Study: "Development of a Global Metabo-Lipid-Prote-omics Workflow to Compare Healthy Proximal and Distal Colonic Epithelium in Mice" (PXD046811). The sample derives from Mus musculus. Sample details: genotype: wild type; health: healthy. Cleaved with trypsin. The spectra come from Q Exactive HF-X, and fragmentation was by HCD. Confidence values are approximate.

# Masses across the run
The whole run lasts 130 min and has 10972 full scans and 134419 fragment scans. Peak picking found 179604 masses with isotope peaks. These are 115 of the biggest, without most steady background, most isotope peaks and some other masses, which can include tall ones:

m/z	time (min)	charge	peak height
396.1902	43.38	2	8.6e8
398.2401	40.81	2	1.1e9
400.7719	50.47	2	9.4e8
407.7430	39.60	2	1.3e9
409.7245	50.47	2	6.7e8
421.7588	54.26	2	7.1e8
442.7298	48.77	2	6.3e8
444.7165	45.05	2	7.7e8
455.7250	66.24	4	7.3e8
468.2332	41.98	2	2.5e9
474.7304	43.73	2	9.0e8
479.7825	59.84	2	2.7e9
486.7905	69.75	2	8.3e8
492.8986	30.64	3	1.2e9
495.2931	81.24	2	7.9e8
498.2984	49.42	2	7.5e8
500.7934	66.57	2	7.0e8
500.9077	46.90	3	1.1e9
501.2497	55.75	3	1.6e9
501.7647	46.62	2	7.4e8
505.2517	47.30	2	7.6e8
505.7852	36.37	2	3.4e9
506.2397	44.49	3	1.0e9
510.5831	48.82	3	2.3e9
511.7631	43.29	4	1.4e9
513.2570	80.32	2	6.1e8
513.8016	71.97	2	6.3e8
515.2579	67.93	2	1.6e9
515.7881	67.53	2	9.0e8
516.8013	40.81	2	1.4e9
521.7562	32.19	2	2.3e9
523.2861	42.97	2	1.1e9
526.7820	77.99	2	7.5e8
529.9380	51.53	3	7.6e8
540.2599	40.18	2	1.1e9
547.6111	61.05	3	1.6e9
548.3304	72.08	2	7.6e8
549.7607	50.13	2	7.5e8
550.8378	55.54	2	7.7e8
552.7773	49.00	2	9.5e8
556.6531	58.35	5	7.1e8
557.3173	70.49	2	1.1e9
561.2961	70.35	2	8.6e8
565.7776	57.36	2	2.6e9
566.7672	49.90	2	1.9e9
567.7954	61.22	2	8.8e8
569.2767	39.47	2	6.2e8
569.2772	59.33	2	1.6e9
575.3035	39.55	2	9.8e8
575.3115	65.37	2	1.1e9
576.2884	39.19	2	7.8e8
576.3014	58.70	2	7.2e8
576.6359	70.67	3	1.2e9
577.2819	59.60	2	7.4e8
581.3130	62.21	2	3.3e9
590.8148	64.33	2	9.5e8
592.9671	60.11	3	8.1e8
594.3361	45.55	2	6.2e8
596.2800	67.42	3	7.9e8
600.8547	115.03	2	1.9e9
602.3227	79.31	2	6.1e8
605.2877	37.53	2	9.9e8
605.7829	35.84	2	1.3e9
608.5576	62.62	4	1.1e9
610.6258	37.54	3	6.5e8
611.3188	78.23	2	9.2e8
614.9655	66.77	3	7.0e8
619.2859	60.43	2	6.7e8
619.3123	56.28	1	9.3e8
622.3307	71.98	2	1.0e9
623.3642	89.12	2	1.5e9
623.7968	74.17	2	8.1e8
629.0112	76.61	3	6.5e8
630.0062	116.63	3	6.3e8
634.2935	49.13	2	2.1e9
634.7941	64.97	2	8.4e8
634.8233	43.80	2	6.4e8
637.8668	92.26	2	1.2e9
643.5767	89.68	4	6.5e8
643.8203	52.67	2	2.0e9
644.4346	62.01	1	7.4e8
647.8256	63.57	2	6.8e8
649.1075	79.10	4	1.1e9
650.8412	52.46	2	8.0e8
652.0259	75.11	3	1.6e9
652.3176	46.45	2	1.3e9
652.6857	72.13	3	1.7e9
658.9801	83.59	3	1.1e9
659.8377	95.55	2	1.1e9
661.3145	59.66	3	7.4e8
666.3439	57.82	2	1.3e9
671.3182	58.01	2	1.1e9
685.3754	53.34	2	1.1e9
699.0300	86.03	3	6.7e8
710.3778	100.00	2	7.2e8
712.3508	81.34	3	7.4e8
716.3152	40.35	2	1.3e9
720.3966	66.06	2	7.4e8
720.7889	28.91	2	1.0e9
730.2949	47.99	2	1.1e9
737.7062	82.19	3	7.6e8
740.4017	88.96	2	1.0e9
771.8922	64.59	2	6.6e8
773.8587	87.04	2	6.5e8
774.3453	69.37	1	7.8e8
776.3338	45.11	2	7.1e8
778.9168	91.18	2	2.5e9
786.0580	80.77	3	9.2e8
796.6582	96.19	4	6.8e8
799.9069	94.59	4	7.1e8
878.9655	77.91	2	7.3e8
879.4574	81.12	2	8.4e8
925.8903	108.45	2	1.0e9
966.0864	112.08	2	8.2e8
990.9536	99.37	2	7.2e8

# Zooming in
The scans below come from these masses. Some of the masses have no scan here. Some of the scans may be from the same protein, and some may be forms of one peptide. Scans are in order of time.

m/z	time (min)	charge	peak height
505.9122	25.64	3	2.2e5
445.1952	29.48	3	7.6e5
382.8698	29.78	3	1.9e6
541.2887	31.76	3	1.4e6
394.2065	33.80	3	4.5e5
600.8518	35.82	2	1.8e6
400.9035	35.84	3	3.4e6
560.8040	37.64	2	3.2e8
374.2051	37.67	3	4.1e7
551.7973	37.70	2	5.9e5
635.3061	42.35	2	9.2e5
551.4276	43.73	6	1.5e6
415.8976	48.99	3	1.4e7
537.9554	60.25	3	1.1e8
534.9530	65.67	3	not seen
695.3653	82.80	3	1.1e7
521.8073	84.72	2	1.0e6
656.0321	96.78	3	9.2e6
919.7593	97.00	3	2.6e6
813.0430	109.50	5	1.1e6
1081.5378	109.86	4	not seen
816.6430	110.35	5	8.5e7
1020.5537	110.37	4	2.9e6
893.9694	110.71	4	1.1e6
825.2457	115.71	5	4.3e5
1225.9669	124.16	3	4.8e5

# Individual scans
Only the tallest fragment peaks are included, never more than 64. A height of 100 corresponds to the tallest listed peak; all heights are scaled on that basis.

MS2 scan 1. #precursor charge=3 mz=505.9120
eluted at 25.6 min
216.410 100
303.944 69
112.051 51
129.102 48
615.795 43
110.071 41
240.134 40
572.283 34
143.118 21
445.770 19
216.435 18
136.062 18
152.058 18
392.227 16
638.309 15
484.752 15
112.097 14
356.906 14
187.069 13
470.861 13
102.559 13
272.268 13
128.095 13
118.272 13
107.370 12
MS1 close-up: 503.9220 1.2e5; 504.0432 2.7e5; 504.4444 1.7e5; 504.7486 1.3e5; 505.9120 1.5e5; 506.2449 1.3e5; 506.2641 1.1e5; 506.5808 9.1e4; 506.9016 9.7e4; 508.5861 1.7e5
Plausible peptides:
* EGVSC[Carbamidomethyl]EASNIHGKK (good)
Source protein: Basal cell adhesion molecule (Bcam, Q9R069)
Interpreted peaks: 110.071 = H immonium | 129.102 = y1-H2O | 187.069 = b2 | 392.227 = y7^2+ | 572.283 = y10^2+ | 615.795 = y11^2+

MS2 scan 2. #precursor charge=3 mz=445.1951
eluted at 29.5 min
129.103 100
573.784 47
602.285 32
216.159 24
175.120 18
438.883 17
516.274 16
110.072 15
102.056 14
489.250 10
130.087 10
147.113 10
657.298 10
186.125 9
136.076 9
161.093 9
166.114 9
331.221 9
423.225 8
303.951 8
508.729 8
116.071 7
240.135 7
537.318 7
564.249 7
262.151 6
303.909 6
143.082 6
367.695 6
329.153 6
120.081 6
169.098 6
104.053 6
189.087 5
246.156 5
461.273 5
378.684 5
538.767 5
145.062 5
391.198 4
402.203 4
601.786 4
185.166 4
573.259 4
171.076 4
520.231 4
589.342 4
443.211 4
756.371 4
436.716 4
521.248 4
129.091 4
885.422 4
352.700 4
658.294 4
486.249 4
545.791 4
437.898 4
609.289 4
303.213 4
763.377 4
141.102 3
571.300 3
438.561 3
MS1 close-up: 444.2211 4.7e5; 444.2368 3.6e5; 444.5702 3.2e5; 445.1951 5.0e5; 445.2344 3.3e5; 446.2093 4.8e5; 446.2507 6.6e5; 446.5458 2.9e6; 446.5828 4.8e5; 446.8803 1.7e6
Plausible peptides:
* STEMEVHEESR (firm)
Source protein: Phosphatase and actin regulator (Phactr2, Q91VK6)
Interpreted peaks: 102.056 = E immonium | 104.053 = M immonium | 110.072 = H immonium | 161.093 = a2 | 171.076 = b2-H2O | 175.120 = y1 | 189.087 = b2 | 262.151 = y2 | 329.153 = y5^2+ | 378.684 = y6^2+ | 391.198 = y3 | 443.211 = y7^2+ | 508.729 = y8^2+ | 520.231 = y4 | 564.249 = y9-H2O^2+ | 573.259 = y9^2+ | 657.298 = y5 | 756.371 = y6 | 885.422 = y7

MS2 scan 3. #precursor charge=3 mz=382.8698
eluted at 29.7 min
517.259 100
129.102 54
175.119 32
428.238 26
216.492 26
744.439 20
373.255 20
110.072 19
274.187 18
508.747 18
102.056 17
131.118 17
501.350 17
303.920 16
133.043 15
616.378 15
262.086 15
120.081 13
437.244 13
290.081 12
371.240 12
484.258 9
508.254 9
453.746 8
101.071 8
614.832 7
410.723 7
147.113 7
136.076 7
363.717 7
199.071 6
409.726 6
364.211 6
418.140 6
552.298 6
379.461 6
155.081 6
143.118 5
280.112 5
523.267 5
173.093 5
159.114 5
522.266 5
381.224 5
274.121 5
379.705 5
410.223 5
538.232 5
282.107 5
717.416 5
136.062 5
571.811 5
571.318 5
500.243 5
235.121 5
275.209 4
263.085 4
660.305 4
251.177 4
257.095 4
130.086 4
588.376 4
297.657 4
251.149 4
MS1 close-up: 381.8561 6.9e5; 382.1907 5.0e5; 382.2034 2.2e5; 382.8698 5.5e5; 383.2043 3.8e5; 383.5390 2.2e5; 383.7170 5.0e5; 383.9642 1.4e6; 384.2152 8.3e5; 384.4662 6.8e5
Plausible peptides:
* LC[Carbamidomethyl]EQDKVVR (firm)
Source protein: Pleckstrin homology domain containing, family A member 5 (Plekha5, E9Q6H8)
Interpreted peaks: 101.071 = Q immonium | 102.056 = E immonium | 133.043 = C(cam) immonium | 175.119 = y1 | 251.177 = y4^2+ | 262.086 = int C[Carbamidomethyl]E-CO | 274.121 = b2 | 274.187 = y2 | 290.081 = int C[Carbamidomethyl]E | 363.717 = y6-H2O^2+ | 364.211 = y6-NH3^2+ | 373.255 = y3 | 418.140 = int C[Carbamidomethyl]EQ | 428.238 = y7-H2O^2+ | 437.244 = y7^2+ | 501.350 = y4 | 508.254 = y8-H2O^2+ | 508.747 = y8-NH3^2+ | 517.259 = y8^2+ | 616.378 = y5 | 744.439 = y6

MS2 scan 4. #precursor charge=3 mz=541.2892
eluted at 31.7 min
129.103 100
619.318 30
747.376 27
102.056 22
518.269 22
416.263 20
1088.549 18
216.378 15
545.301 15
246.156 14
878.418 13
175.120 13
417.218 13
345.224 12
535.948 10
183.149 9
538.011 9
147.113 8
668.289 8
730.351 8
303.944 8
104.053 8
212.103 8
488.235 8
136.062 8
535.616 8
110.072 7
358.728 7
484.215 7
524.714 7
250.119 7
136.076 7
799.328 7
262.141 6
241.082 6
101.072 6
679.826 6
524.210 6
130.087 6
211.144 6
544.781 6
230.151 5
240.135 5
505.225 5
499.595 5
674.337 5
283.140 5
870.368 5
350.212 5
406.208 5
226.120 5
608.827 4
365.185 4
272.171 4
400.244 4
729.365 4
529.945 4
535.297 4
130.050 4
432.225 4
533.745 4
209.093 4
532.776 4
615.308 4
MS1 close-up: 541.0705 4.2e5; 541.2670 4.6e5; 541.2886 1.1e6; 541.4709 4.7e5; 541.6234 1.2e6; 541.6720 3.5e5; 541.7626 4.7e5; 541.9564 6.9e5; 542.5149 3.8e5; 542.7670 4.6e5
Plausible peptides:
* KNYKPIMQTTGNAR (firm)
Source protein: Neutral cholesterol ester hydrolase 1 (Nceh1, Q8BLF1)
Interpreted peaks: 101.072 = Q immonium | 104.053 = M immonium | 136.076 = Y immonium | 175.120 = y1 | 226.120 = b2-NH3 | 246.156 = y2 | 365.185 = y7-H2O^2+ | 406.208 = b3 | 417.218 = y4 | 518.269 = y5 | 535.616 = prec-NH3^3+ | 535.948 = prec-NH3^3+ 13C | 544.781 = y10^2+ | 608.827 = y11^2+ | 619.318 = y6 | 729.365 = y7-H2O | 730.351 = y7-NH3 | 747.376 = y7 | 878.418 = y8 | 1088.549 = y10

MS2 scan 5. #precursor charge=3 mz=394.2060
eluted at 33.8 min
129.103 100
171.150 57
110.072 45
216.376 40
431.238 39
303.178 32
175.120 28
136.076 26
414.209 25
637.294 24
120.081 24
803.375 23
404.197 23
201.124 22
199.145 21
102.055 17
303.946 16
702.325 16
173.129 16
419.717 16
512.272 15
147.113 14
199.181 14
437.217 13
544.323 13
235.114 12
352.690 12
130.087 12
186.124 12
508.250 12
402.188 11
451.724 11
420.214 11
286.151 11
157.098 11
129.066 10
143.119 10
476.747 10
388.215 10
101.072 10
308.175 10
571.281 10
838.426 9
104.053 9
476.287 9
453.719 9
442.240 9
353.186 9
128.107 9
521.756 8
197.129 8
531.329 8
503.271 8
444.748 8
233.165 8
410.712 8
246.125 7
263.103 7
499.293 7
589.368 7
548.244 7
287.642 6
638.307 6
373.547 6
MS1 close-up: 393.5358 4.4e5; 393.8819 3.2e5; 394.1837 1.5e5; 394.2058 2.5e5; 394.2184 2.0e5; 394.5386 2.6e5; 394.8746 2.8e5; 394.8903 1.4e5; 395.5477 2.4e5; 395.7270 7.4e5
Plausible peptides:
* GLHEAELQQR (firm)
Source protein: Centrosomal protein of 131 kDa (Cep131, Q62036)
Interpreted peaks: 101.072 = Q immonium | 102.055 = E immonium | 110.072 = H immonium | 143.119 = a2 | 175.120 = y1 | 286.151 = y2-NH3 | 303.178 = y2 | 308.175 = b3 | 414.209 = y3-NH3 | 431.238 = y3 | 437.217 = b4 | 508.250 = b5 | 544.323 = y4 | 637.294 = b6

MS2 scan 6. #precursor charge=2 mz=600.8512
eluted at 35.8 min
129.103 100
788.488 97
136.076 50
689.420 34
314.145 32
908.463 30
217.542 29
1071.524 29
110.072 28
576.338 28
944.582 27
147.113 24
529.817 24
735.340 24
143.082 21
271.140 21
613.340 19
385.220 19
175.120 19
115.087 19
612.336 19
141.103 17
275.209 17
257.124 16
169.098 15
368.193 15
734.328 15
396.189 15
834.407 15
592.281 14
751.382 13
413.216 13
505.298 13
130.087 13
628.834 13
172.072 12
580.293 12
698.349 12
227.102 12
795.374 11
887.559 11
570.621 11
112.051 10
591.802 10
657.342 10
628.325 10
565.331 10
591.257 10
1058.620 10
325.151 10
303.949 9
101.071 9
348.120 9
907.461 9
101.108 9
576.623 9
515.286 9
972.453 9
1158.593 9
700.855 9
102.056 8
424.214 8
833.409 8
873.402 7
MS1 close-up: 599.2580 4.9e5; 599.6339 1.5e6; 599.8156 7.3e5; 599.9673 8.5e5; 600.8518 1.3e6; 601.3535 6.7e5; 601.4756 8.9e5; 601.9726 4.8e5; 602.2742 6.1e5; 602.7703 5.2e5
Plausible peptides:
* AANGVVLATEKK (firm)
Source protein: Proteasome subunit alpha type-2 (Psma2, P49722)
Interpreted peaks: 101.108 = K immonium | 102.056 = E immonium | 115.087 = a2 | 129.103 = y1-H2O | 130.087 = y1-NH3 | 143.082 = b2 | 147.113 = y1 | 257.124 = b3 | 271.140 = int NGV | 275.209 = y2 | 314.145 = b4 | 385.220 = a5 | 396.189 = b5-NH3 | 413.216 = b5 | 505.298 = y4 | 529.817 = y10^2+ | 565.331 = y11^2+ | 576.338 = y5 | 689.420 = y6 | 788.488 = y7 | 887.559 = y8 | 944.582 = y9 | 1058.620 = y10

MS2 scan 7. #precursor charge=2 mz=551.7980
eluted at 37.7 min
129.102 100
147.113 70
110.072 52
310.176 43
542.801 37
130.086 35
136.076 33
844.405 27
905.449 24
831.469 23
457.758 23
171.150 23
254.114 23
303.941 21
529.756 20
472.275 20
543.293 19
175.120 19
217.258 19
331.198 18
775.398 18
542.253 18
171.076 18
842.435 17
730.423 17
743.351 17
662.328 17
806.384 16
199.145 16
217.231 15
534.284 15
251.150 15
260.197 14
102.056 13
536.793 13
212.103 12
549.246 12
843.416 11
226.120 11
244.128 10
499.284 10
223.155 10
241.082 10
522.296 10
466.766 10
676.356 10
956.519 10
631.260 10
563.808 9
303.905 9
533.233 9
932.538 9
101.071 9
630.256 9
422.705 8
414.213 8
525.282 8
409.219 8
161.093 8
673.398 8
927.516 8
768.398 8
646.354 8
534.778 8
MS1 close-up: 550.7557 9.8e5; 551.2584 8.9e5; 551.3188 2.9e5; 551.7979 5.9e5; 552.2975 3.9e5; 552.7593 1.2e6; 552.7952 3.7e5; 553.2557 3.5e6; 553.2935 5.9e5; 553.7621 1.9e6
Plausible peptides:
* ST[Dehydrated]TTGHLIYK (tentative)
* S[Dehydrated]TTTGHLIYK (speculative)
* STT[Dehydrated]TGHLIYK (speculative)
The peaks do not settle the modification site.
Source protein: Elongation factor 1-alpha 1 (Eef1a1, P10126) (or a close relative)
Interpreted peaks, taking the likeliest candidate: 110.072 = H immonium | 129.102 = y1-H2O | 130.086 = y1-NH3 | 136.076 = Y immonium | 147.113 = y1 | 171.076 = b2 | 223.155 = int HL-CO | 244.128 = a3 | 251.150 = int HL | 254.114 = b3-H2O | 310.176 = y2 | 409.219 = int TGHL | 457.758 = y8-H2O^2+ | 466.766 = y8^2+ | 499.284 = y9-H2O^2+ | 542.801 = prec-H2O^2+ | 543.293 = prec-NH3^2+ | 549.246 = b6-H2O | 662.328 = b7-H2O | 673.398 = y5 | 730.423 = y6 | 775.398 = b8-H2O | 831.469 = y7

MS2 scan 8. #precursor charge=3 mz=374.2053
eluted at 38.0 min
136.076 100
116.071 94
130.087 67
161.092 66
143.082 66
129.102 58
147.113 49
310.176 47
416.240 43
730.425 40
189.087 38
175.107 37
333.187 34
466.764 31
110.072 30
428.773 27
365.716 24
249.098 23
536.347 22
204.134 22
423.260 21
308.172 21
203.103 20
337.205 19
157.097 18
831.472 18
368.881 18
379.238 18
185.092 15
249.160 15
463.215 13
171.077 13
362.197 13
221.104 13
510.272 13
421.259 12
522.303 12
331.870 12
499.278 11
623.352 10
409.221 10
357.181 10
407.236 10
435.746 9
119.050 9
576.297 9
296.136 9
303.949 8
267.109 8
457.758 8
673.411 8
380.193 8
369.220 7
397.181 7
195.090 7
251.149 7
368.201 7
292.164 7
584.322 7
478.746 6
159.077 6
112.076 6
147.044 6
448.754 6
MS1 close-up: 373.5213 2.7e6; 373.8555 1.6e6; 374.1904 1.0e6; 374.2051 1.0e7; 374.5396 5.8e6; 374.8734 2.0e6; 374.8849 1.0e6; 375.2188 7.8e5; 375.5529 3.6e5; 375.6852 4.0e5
Plausible peptides:
* STTTGHLIYK (firm)
Source protein: Elongation factor 1-alpha 1 (Eef1a1, P10126) (or a close relative)
Interpreted peaks: 110.072 = H immonium | 129.102 = y1-H2O | 130.087 = y1-NH3 | 136.076 = Y immonium | 147.113 = y1 | 159.077 = int TG | 161.092 = a2 | 171.077 = b2-H2O | 175.107 = int TT-CO | 185.092 = int TT-H2O | 189.087 = b2 | 195.090 = int GH | 203.103 = int TT | 251.149 = int HL | 292.164 = y2-H2O | 296.136 = int TGH | 308.172 = int GHL | 310.176 = y2 | 337.205 = y5^2+ | 365.716 = y6^2+ | 368.201 = prec-H2O^3+ | 397.181 = int TTGH | 407.236 = y7-H2O^2+ | 409.221 = int TGHL | 416.240 = y7^2+ | 421.259 = int GHLI | 423.260 = y3 | 457.758 = y8-H2O^2+ | 466.764 = y8^2+ | 478.746 = b9-H2O^2+ | 536.347 = y4 | 730.425 = y6 | 831.472 = y7

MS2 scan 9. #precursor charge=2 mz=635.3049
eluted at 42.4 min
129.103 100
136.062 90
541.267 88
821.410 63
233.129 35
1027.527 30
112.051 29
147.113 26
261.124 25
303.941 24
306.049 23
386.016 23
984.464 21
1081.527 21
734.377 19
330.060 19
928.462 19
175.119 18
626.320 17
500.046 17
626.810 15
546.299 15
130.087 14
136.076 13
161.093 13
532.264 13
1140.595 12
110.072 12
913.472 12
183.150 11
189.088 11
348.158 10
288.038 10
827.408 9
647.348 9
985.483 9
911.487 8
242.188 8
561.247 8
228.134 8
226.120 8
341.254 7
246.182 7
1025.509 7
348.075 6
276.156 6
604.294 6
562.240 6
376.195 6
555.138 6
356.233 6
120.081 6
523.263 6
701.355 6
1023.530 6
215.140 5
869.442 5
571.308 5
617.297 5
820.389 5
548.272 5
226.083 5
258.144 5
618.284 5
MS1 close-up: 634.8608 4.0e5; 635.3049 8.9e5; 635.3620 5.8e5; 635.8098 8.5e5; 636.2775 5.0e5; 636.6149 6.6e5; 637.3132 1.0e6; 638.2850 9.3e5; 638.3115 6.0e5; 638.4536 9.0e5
Plausible peptides:
* TSPYSSTGLGGSR (good)
Source protein: Phosphatase and actin regulator (Phactr2, Q91VK6)
Interpreted peaks: 136.076 = Y immonium | 161.093 = a2 | 175.119 = y1 | 189.088 = b2 | 228.134 = int GLG | 258.144 = a3 | 348.158 = int SPY | 376.195 = y4 | 532.264 = y11-H2O^2+ | 541.267 = y11^2+ | 546.299 = y6 | 647.348 = y7 | 734.377 = y8 | 821.410 = y9 | 984.464 = y10 | 1081.527 = y11

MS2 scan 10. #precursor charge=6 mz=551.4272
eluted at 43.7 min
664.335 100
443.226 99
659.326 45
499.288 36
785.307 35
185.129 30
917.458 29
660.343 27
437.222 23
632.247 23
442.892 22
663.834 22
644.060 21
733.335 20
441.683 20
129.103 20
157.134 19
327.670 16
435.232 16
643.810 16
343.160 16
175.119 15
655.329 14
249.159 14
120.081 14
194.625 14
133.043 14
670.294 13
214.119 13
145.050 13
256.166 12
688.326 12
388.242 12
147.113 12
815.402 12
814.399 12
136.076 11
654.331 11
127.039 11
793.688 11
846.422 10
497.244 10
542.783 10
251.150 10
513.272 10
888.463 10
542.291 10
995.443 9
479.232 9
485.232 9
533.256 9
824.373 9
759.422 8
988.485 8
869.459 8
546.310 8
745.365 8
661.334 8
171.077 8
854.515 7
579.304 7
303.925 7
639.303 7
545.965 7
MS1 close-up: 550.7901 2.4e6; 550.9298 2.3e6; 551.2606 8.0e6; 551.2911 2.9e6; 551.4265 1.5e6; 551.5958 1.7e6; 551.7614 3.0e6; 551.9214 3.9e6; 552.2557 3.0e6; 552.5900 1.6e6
Plausible peptides: no peptide assigned

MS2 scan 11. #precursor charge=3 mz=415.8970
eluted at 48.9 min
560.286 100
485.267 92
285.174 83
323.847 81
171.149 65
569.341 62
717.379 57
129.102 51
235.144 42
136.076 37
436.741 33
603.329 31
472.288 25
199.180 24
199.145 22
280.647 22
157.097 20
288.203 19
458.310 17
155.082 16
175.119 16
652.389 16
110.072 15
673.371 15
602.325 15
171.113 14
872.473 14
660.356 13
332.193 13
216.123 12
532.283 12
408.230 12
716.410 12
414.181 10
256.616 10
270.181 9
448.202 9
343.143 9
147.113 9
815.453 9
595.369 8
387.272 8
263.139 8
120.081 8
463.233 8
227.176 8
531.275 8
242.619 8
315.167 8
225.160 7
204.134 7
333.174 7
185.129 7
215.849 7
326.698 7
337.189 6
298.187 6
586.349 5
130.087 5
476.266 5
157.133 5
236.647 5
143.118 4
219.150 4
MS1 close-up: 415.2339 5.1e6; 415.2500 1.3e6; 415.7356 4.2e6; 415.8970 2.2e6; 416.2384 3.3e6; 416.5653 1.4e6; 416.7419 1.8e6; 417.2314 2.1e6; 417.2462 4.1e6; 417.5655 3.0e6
Plausible peptides: none found

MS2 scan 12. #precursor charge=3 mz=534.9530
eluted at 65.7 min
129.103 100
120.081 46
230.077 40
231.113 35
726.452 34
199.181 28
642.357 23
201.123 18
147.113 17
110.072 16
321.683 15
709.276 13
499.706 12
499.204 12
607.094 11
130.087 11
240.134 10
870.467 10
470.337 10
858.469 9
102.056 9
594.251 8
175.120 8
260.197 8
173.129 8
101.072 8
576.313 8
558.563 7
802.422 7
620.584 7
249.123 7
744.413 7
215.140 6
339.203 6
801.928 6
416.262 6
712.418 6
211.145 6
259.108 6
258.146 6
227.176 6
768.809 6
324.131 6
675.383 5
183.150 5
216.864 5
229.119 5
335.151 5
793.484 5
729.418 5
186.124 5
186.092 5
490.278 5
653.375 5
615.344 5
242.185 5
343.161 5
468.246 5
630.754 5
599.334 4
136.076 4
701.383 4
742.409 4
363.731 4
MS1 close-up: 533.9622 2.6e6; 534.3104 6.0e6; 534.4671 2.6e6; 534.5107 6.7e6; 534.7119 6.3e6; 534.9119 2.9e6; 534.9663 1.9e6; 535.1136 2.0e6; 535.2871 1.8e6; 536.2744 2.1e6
Plausible peptides: no peptide assigned

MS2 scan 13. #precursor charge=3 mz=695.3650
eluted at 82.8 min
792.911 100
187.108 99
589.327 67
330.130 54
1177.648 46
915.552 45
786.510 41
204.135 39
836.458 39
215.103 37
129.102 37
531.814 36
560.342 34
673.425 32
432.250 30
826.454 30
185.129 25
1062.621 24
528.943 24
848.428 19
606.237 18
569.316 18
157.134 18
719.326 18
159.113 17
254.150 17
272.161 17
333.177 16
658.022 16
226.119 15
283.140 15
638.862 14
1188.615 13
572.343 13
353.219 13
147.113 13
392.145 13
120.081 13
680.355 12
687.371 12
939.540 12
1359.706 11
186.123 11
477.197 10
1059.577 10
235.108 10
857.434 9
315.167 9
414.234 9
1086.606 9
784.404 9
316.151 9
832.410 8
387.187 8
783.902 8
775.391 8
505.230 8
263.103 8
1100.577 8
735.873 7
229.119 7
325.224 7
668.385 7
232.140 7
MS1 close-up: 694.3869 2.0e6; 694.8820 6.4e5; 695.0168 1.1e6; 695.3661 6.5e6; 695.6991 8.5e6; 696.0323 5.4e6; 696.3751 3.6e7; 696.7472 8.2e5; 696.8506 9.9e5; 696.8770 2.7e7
Plausible peptides:
* LASVEPQGSEFLGTVHSLGR (firm)
Source protein: Basal cell adhesion molecule (Bcam, Q9R069)
Interpreted peaks: 120.081 = F immonium | 157.134 = a2 | 185.129 = b2 | 232.140 = y2 | 254.150 = b3-H2O | 272.161 = b3 | 283.140 = int PQG | 316.151 = int SVE | 353.219 = b4-H2O | 387.187 = int ASVE | 569.316 = y5 | 668.385 = y6 | 680.355 = y13^2+ | 735.873 = y14-NH3^2+ | 783.902 = y15-H2O^2+ | 784.404 = y15-NH3^2+ | 792.911 = y15^2+ | 826.454 = y8 | 848.428 = y16-H2O^2+ | 857.434 = y16^2+ | 939.540 = y9 | 1086.606 = y10 | 1359.706 = y13

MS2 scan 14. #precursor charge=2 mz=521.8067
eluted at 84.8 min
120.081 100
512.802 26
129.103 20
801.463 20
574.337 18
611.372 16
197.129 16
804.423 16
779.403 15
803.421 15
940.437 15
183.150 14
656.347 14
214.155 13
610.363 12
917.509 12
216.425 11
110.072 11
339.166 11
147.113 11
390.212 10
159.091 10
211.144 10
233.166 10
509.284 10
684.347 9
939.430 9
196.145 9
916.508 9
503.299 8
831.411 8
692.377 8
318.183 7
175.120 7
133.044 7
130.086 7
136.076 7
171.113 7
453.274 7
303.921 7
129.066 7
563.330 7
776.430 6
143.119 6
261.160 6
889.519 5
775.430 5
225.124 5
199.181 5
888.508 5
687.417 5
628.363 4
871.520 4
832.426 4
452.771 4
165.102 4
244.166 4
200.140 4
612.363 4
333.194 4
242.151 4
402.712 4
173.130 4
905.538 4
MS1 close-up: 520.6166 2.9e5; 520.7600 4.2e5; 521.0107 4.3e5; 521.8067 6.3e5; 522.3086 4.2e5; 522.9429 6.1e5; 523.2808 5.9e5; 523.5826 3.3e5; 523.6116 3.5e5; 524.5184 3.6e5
Plausible peptides:
* QINIALGWK (firm)
Source protein: tRNA methyltransferase 10 homolog C (Trmt10c, Q3UFY8)
Interpreted peaks: 129.103 = y1-H2O | 130.086 = y1-NH3 | 147.113 = y1 | 159.091 = W immonium | 214.155 = a2 | 225.124 = b2-NH3 | 242.151 = b2 | 333.194 = y2 | 339.166 = b3-NH3 | 390.212 = y3 | 503.299 = y4 | 512.802 = prec-H2O^2+ | 574.337 = y5 | 687.417 = y6 | 801.463 = y7

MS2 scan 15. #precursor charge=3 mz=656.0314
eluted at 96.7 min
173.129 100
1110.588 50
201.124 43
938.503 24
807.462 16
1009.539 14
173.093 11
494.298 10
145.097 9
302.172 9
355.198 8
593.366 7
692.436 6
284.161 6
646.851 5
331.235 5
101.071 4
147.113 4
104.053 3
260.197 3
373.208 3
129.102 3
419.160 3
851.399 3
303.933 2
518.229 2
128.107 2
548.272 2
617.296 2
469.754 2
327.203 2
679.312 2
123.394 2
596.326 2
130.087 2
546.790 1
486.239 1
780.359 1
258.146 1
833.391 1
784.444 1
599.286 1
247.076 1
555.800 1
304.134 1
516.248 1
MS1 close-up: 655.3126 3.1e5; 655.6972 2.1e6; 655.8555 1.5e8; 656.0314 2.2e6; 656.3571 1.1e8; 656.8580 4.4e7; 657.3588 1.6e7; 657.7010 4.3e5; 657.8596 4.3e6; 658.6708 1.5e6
Plausible peptides: unknown
Part of the spectrum fits: TVTAMDVVYALK, charge 2, m/z 655.85; its peaks: 147.113 = y1 | 201.124 = b2 | 260.197 = y2 | 302.172 = b3 | 331.235 = y3 | 373.208 = b4 | 494.298 = y4 | 593.366 = y5 | 692.436 = y6 | 807.462 = y7 | 938.503 = y8 | 1009.539 = y9 | 1110.588 = y10

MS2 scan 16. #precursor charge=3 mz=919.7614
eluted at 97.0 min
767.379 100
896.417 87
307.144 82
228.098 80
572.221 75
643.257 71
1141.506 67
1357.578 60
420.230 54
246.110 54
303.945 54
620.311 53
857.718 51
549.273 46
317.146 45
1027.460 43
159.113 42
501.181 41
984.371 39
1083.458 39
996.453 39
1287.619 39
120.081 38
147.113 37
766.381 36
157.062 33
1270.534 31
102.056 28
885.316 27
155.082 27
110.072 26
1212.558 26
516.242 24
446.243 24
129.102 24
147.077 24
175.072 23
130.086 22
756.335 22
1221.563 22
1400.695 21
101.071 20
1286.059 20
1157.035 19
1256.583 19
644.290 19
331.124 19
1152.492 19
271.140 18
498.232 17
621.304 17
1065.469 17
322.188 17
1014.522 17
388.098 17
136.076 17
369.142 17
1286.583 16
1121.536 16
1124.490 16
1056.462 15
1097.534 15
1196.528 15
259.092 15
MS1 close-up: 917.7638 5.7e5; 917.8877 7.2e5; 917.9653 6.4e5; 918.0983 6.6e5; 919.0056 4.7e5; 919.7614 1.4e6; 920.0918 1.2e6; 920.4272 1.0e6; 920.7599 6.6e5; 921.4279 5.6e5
Plausible peptides:
* SSAAQAIHPGYGFLSENMEFAELC[Carbamidomethyl]K (firm)
Source protein: Methylcrotonoyl-CoA carboxylase subunit alpha, mitochondrial (Mccc1, Q99MR8)
Interpreted peaks: 101.071 = Q immonium | 102.056 = E immonium | 110.072 = H immonium | 120.081 = F immonium | 129.102 = y1-H2O | 130.086 = y1-NH3 | 136.076 = Y immonium | 147.077 = a2 | 147.113 = y1 | 155.082 = int PG | 157.062 = b2-H2O | 175.072 = b2 | 228.098 = b3-H2O | 246.110 = b3 | 271.140 = int AAQ | 307.144 = y2 | 317.146 = b4 | 322.188 = int AIH | 331.124 = int SEN | 420.230 = y3 | 498.232 = b6-H2O | 516.242 = b6 | 549.273 = y4 | 620.311 = y5 | 766.381 = b8 | 767.379 = y6 | 896.417 = y7 | 996.453 = y17^2+ | 1027.460 = y8 | 1056.462 = y18-NH3^2+ | 1121.536 = y19^2+ | 1124.490 = y9-NH3 | 1141.506 = y9 | 1157.035 = y20^2+ | 1212.558 = y21-NH3^2+ | 1256.583 = y22^2+ | 1270.534 = y10 | 1287.619 = b13 | 1357.578 = y11 | 1400.695 = b14

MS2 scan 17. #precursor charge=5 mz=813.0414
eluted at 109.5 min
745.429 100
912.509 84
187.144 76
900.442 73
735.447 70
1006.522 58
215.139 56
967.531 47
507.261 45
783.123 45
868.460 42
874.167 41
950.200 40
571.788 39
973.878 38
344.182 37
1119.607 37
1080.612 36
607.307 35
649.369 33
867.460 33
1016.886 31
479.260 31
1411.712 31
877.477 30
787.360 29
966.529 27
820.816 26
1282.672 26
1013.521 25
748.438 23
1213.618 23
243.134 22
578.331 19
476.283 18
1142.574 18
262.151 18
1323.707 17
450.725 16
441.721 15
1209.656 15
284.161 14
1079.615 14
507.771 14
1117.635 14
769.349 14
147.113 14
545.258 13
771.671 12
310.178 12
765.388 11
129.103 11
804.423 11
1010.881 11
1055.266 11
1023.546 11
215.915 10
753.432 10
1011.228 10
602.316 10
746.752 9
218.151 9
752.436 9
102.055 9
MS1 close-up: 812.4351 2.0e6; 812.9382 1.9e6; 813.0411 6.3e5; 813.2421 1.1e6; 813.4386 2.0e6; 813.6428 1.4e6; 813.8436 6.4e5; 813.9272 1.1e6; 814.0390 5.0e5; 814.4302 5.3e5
Plausible peptides:
* KD[Dehydrated]GSASGTTLLEALDC[Carbamidomethyl]ILPPTRPTDKPLRLPLQDVYK (speculative)
* KDGSASGT[Dehydrated]TLLEALDC[Carbamidomethyl]ILPPTRPTDKPLRLPLQDVYK (speculative)
* KDGSASGTT[Dehydrated]LLEALDC[Carbamidomethyl]ILPPTRPTDKPLRLPLQDVYK (speculative)
* KDGS[Dehydrated]ASGTTLLEALDC[Carbamidomethyl]ILPPTRPTDKPLRLPLQDVYK (speculative)
The peaks do not settle the modification site.
Source protein: Elongation factor 1-alpha 1 (Eef1a1, P10126), if the peptide is right
Interpreted peaks, taking the likeliest candidate: 102.055 = E immonium | 129.103 = y1-H2O | 147.113 = y1 | 187.144 = int TL-CO | 215.139 = int TL | 243.134 = int LE | 310.178 = y2 | 441.721 = b10-H2O^2+ | 450.725 = b10^2+ | 507.261 = b11^2+ | 571.788 = b12^2+ | 607.307 = b13^2+ | 735.447 = y12^2+ | 745.429 = y19^3+ | 769.349 = b9-H2O | 783.123 = y20^3+ | 787.360 = b9 | 820.816 = y21^3+ | 874.167 = y22^3+ | 900.442 = b10 | 912.509 = y23^3+ | 950.200 = y24^3+ | 973.878 = y25^3+ | 1013.521 = b11 | 1016.886 = y26^3+ | 1117.635 = y19^2+ | 1142.574 = b12 | 1213.618 = b13

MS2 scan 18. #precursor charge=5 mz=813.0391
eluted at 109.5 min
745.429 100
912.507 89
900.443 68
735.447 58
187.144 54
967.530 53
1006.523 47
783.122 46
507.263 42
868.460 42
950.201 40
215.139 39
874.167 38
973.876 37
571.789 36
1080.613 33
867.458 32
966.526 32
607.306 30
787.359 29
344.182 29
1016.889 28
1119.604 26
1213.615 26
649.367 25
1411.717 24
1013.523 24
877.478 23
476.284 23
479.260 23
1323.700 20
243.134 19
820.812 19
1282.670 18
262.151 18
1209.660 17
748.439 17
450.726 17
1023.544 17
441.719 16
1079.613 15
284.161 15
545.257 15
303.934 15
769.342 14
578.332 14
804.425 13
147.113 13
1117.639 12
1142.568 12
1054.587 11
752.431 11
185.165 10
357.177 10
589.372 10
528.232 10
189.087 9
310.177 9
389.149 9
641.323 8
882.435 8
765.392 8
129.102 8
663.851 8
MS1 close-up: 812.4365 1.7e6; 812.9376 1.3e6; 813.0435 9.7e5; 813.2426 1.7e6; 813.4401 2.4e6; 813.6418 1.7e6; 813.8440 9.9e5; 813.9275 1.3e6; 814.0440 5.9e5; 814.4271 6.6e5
Plausible peptides:
* KD[Dehydrated]GSASGTTLLEALDC[Carbamidomethyl]ILPPTRPTDKPLRLPLQDVYK (speculative)
* KDGSASGTT[Dehydrated]LLEALDC[Carbamidomethyl]ILPPTRPTDKPLRLPLQDVYK (speculative)
* KDGSASGT[Dehydrated]TLLEALDC[Carbamidomethyl]ILPPTRPTDKPLRLPLQDVYK (speculative)
* KDGS[Dehydrated]ASGTTLLEALDC[Carbamidomethyl]ILPPTRPTDKPLRLPLQDVYK (speculative)
The peaks do not settle the modification site.
Source protein: Elongation factor 1-alpha 1 (Eef1a1, P10126), if the peptide is right
Interpreted peaks, taking the likeliest candidate: 129.102 = y1-H2O | 147.113 = y1 | 187.144 = int TL-CO | 215.139 = int TL | 243.134 = int LE | 310.177 = y2 | 357.177 = int LQD | 389.149 = int LDC[Carbamidomethyl] | 441.719 = b10-H2O^2+ | 450.726 = b10^2+ | 507.263 = b11^2+ | 571.789 = b12^2+ | 607.306 = b13^2+ | 663.851 = b14^2+ | 735.447 = y12^2+ | 745.429 = y19^3+ | 769.342 = b9-H2O | 783.122 = y20^3+ | 787.359 = b9 | 820.812 = y21^3+ | 874.167 = y22^3+ | 882.435 = b10-H2O | 900.443 = b10 | 912.507 = y23^3+ | 950.201 = y24^3+ | 973.876 = y25^3+ | 1013.523 = b11 | 1016.889 = y26^3+ | 1054.587 = y27^3+ | 1117.639 = y19^2+ | 1142.568 = b12 | 1213.615 = b13

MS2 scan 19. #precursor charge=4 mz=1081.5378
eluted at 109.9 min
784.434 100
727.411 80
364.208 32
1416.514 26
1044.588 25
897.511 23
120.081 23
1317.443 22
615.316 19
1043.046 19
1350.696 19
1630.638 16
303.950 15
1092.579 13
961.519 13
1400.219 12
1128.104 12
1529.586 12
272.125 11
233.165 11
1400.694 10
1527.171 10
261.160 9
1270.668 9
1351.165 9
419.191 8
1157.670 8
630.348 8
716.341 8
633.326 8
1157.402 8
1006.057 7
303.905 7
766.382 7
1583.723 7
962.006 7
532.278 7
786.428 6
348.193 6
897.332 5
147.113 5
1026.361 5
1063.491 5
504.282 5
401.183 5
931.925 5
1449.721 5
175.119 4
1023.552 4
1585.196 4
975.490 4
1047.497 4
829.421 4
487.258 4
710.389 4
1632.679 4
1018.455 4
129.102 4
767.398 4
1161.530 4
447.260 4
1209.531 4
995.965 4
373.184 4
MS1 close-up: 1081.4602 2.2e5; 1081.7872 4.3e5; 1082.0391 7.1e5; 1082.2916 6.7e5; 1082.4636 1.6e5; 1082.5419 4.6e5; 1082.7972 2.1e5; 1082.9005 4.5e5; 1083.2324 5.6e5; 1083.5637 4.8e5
Plausible peptides:
* SSAAQAIHPGYGFLSENMEFAELC[Carbamidomethyl]KQEGIIFIGPPSSAIR (good)
Source protein: Methylcrotonoyl-CoA carboxylase subunit alpha, mitochondrial (Mccc1, Q99MR8)
Interpreted peaks: 120.081 = F immonium | 175.119 = y1 | 233.165 = int FL-CO | 261.160 = int FL | 272.125 = int PSS | 348.193 = int FLS | 364.208 = y7^2+ | 630.348 = y6 | 710.389 = y7-NH3 | 727.411 = y7 | 766.382 = b8 | 767.398 = y8-NH3 | 784.434 = y8 | 897.511 = y9 | 995.965 = b19^2+ | 1018.455 = b28^3+ | 1044.588 = y10 | 1157.670 = y11 | 1400.694 = b14 | 1527.171 = b28^2+ | 1583.723 = b29^2+

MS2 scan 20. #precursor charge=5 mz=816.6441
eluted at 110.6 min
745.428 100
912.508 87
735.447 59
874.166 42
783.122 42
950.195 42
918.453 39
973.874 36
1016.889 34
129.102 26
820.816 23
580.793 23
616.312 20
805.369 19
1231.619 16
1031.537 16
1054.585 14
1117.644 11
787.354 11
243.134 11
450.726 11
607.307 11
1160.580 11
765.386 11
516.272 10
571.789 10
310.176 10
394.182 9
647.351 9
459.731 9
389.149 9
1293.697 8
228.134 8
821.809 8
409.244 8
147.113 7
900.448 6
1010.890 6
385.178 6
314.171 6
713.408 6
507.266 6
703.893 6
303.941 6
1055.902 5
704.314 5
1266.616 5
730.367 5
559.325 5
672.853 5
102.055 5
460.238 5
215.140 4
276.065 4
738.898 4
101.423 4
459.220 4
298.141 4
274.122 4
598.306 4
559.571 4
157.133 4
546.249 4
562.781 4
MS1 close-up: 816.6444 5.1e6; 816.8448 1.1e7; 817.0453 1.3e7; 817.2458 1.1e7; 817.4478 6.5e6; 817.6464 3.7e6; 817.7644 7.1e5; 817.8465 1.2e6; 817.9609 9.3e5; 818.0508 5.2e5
Plausible peptides:
* KDGSASGTTLLEALDC[Carbamidomethyl]ILPPTRPTDKPLRLPLQDVYK (good)
Source protein: Elongation factor 1-alpha 1 (Eef1a1, P10126)
Interpreted peaks: 102.055 = E immonium | 129.102 = y1-H2O | 147.113 = y1 | 215.140 = int TL | 243.134 = int LE | 274.122 = int C[Carbamidomethyl]I | 276.065 = int DC[Carbamidomethyl] | 310.176 = y2 | 314.171 = int LEA | 389.149 = int LDC[Carbamidomethyl] | 394.182 = b9-H2O^2+ | 409.244 = y3 | 450.726 = b10-H2O^2+ | 459.220 = b5 | 459.731 = b10^2+ | 507.266 = b11-H2O^2+ | 516.272 = b11^2+ | 546.249 = b6 | 571.789 = b12-H2O^2+ | 580.793 = b12^2+ | 607.307 = b13-H2O^2+ | 616.312 = b13^2+ | 672.853 = b14^2+ | 730.367 = b15^2+ | 735.447 = y12^2+ | 745.428 = y19^3+ | 783.122 = y20^3+ | 787.354 = b9-H2O | 805.369 = b9 | 820.816 = y21^3+ | 874.166 = y22^3+ | 900.448 = b10-H2O | 912.508 = y23^3+ | 918.453 = b10 | 950.195 = y24^3+ | 973.874 = y25^3+ | 1016.889 = y26^3+ | 1031.537 = b11 | 1054.585 = y27^3+ | 1117.644 = y19^2+ | 1160.580 = b12 | 1231.619 = b13

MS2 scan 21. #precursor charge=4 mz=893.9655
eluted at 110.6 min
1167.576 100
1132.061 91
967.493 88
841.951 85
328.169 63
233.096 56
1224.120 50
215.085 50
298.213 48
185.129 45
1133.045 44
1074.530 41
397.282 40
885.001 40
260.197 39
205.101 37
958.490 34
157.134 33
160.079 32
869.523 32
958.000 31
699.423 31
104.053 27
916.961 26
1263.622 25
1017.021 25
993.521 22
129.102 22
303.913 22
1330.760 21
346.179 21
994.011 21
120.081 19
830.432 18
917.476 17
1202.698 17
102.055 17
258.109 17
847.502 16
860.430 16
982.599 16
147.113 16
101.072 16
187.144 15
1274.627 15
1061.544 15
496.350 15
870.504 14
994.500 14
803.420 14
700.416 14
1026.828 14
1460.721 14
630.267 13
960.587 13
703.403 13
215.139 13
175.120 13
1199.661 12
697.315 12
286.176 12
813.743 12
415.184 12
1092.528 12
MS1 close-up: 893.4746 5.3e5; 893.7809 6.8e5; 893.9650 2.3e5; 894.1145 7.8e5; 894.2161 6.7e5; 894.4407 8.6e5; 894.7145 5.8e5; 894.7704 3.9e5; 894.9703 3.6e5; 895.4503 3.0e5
Plausible peptides:
* AILVVFANKQDMEQAMTPSEMANALGLPALKDR (good)
Source protein: ADP-ribosylation factor-like protein 1 (Arl1, P61211)
Interpreted peaks: 101.072 = Q immonium | 102.055 = E immonium | 104.053 = M immonium | 120.081 = F immonium | 157.134 = a2 | 175.120 = y1 | 185.129 = b2 | 298.213 = b3 | 397.282 = b4 | 415.184 = int TPSE | 496.350 = b5 | 699.423 = y6 | 841.951 = y16^2+ | 869.523 = y8 | 958.000 = y18^2+ | 982.599 = y9 | 993.521 = y19^2+ | 994.500 = b18^2+ | 1092.528 = y30^3+ | 1199.661 = b11

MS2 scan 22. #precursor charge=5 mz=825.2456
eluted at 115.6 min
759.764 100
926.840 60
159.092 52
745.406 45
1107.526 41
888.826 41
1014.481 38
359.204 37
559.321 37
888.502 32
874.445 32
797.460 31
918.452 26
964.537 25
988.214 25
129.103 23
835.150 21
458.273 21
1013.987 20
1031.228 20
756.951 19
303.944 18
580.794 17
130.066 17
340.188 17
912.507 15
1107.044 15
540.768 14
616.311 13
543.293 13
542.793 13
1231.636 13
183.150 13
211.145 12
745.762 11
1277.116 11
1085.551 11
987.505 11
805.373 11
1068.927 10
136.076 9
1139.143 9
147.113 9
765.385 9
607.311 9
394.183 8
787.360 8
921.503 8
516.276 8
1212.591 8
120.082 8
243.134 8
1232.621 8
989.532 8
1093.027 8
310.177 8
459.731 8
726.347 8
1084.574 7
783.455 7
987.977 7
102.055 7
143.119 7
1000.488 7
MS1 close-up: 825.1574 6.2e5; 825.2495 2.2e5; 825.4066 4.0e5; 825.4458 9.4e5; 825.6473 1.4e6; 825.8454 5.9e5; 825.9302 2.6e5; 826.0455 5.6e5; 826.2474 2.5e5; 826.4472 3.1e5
Plausible peptides: not identified

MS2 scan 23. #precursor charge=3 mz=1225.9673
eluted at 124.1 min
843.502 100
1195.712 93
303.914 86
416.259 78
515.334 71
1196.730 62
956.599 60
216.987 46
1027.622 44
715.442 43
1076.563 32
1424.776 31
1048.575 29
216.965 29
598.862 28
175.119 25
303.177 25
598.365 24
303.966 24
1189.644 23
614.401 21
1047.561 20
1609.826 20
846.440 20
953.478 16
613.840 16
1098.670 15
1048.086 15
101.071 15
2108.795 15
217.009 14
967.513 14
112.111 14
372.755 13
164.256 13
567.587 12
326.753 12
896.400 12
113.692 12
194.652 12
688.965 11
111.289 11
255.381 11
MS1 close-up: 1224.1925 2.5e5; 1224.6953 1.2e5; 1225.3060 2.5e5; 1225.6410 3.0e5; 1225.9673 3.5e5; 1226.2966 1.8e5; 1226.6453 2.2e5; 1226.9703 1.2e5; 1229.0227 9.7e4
Plausible peptides:
* EKYTLEQALLSASQEIEMNADNPAAIQTVVLQR as its M+2 isotope (good)
Source protein: Pleckstrin homology domain containing, family A member 5 (Plekha5, E9Q6H8)
Interpreted peaks: 101.071 = Q immonium | 175.119 = y1 | 303.177 = y2 | 416.259 = y3 | 515.334 = y4 | 598.365 = y11^2+ | 598.862 = y11^2+ 13C | 614.401 = y5 | 715.442 = y6 | 843.502 = y7 | 846.440 = b15^2+ | 956.599 = y8 | 1027.622 = y9 | 1076.563 = b9 | 1098.670 = y10 | 1189.644 = b10 | 1195.712 = y11 | 1424.776 = y13

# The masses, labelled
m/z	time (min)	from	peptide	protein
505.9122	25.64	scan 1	EGVSC[Carbamidomethyl]EASNIHGKK	Bcam
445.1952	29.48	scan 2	STEMEVHEESR	Phactr2
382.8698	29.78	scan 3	LC[Carbamidomethyl]EQDKVVR	Plekha5
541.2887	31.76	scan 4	KNYKPIMQTTGNAR	Nceh1
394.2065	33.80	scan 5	GLHEAELQQR	Cep131
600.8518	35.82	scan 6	AANGVVLATEKK	Psma2
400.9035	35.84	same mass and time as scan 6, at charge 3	AANGVVLATEKK	Psma2
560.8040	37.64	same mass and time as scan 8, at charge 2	STTTGHLIYK	Eef1a1 (or a close relative)
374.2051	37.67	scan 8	STTTGHLIYK	Eef1a1 (or a close relative)
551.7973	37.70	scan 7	ST[Dehydrated]TTGHLIYK (site uncertain)	Eef1a1 (or a close relative)
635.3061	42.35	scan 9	TSPYSSTGLGGSR	Phactr2
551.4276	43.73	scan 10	unassigned	-
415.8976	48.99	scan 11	unassigned	-
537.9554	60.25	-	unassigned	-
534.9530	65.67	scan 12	unassigned	-
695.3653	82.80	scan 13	LASVEPQGSEFLGTVHSLGR	Bcam
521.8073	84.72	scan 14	QINIALGWK	Trmt10c
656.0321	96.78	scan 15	unassigned	-
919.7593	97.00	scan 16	SSAAQAIHPGYGFLSENMEFAELC[Carbamidomethyl]K	Mccc1
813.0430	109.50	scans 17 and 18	KD[Dehydrated]GSASGTTLLEALDC[Carbamidomethyl]ILPPTRPTDKPLRLPLQDVYK (only a guess)	Eef1a1, if the peptide is right
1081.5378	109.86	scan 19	SSAAQAIHPGYGFLSENMEFAELC[Carbamidomethyl]KQEGIIFIGPPSSAIR	Mccc1
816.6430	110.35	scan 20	KDGSASGTTLLEALDC[Carbamidomethyl]ILPPTRPTDKPLRLPLQDVYK	Eef1a1
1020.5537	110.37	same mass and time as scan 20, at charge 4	KDGSASGTTLLEALDC[Carbamidomethyl]ILPPTRPTDKPLRLPLQDVYK	Eef1a1
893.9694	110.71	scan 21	AILVVFANKQDMEQAMTPSEMANALGLPALKDR	Arl1
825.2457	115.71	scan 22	unassigned	-
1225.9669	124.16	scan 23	EKYTLEQALLSASQEIEMNADNPAAIQTVVLQR as its M+2 isotope	Plekha5

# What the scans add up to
- Scans 1 and 13: 2 peptides of Basal cell adhesion molecule (Bcam, Q9R069). These scans cover residues 72-91 and 512-525 of its 622 residues.
- Scans 2 and 9: 2 peptides of Phosphatase and actin regulator (Phactr2, Q91VK6). These scans cover residues 424-436 and 655-665 of its 673 residues.
- Scans 3 and 23: 2 peptides of Pleckstrin homology domain containing, family A member 5 (Plekha5, E9Q6H8). These scans cover residues 745-753 and 765-797 of its 1269 residues.
- Scans 7, 8 and 20: 2 peptides of Elongation factor 1-alpha 1 (Eef1a1, P10126). These scans cover residues 21-30 and 219-255 of its 462 residues. 1 of the peptides could also come from a close relative. Scans 17 and 18 may belong here too.
- Scans 16 and 19: 2 peptides of Methylcrotonoyl-CoA carboxylase subunit alpha, mitochondrial (Mccc1, Q99MR8). These scans cover residues 115-154 of its 717 residues.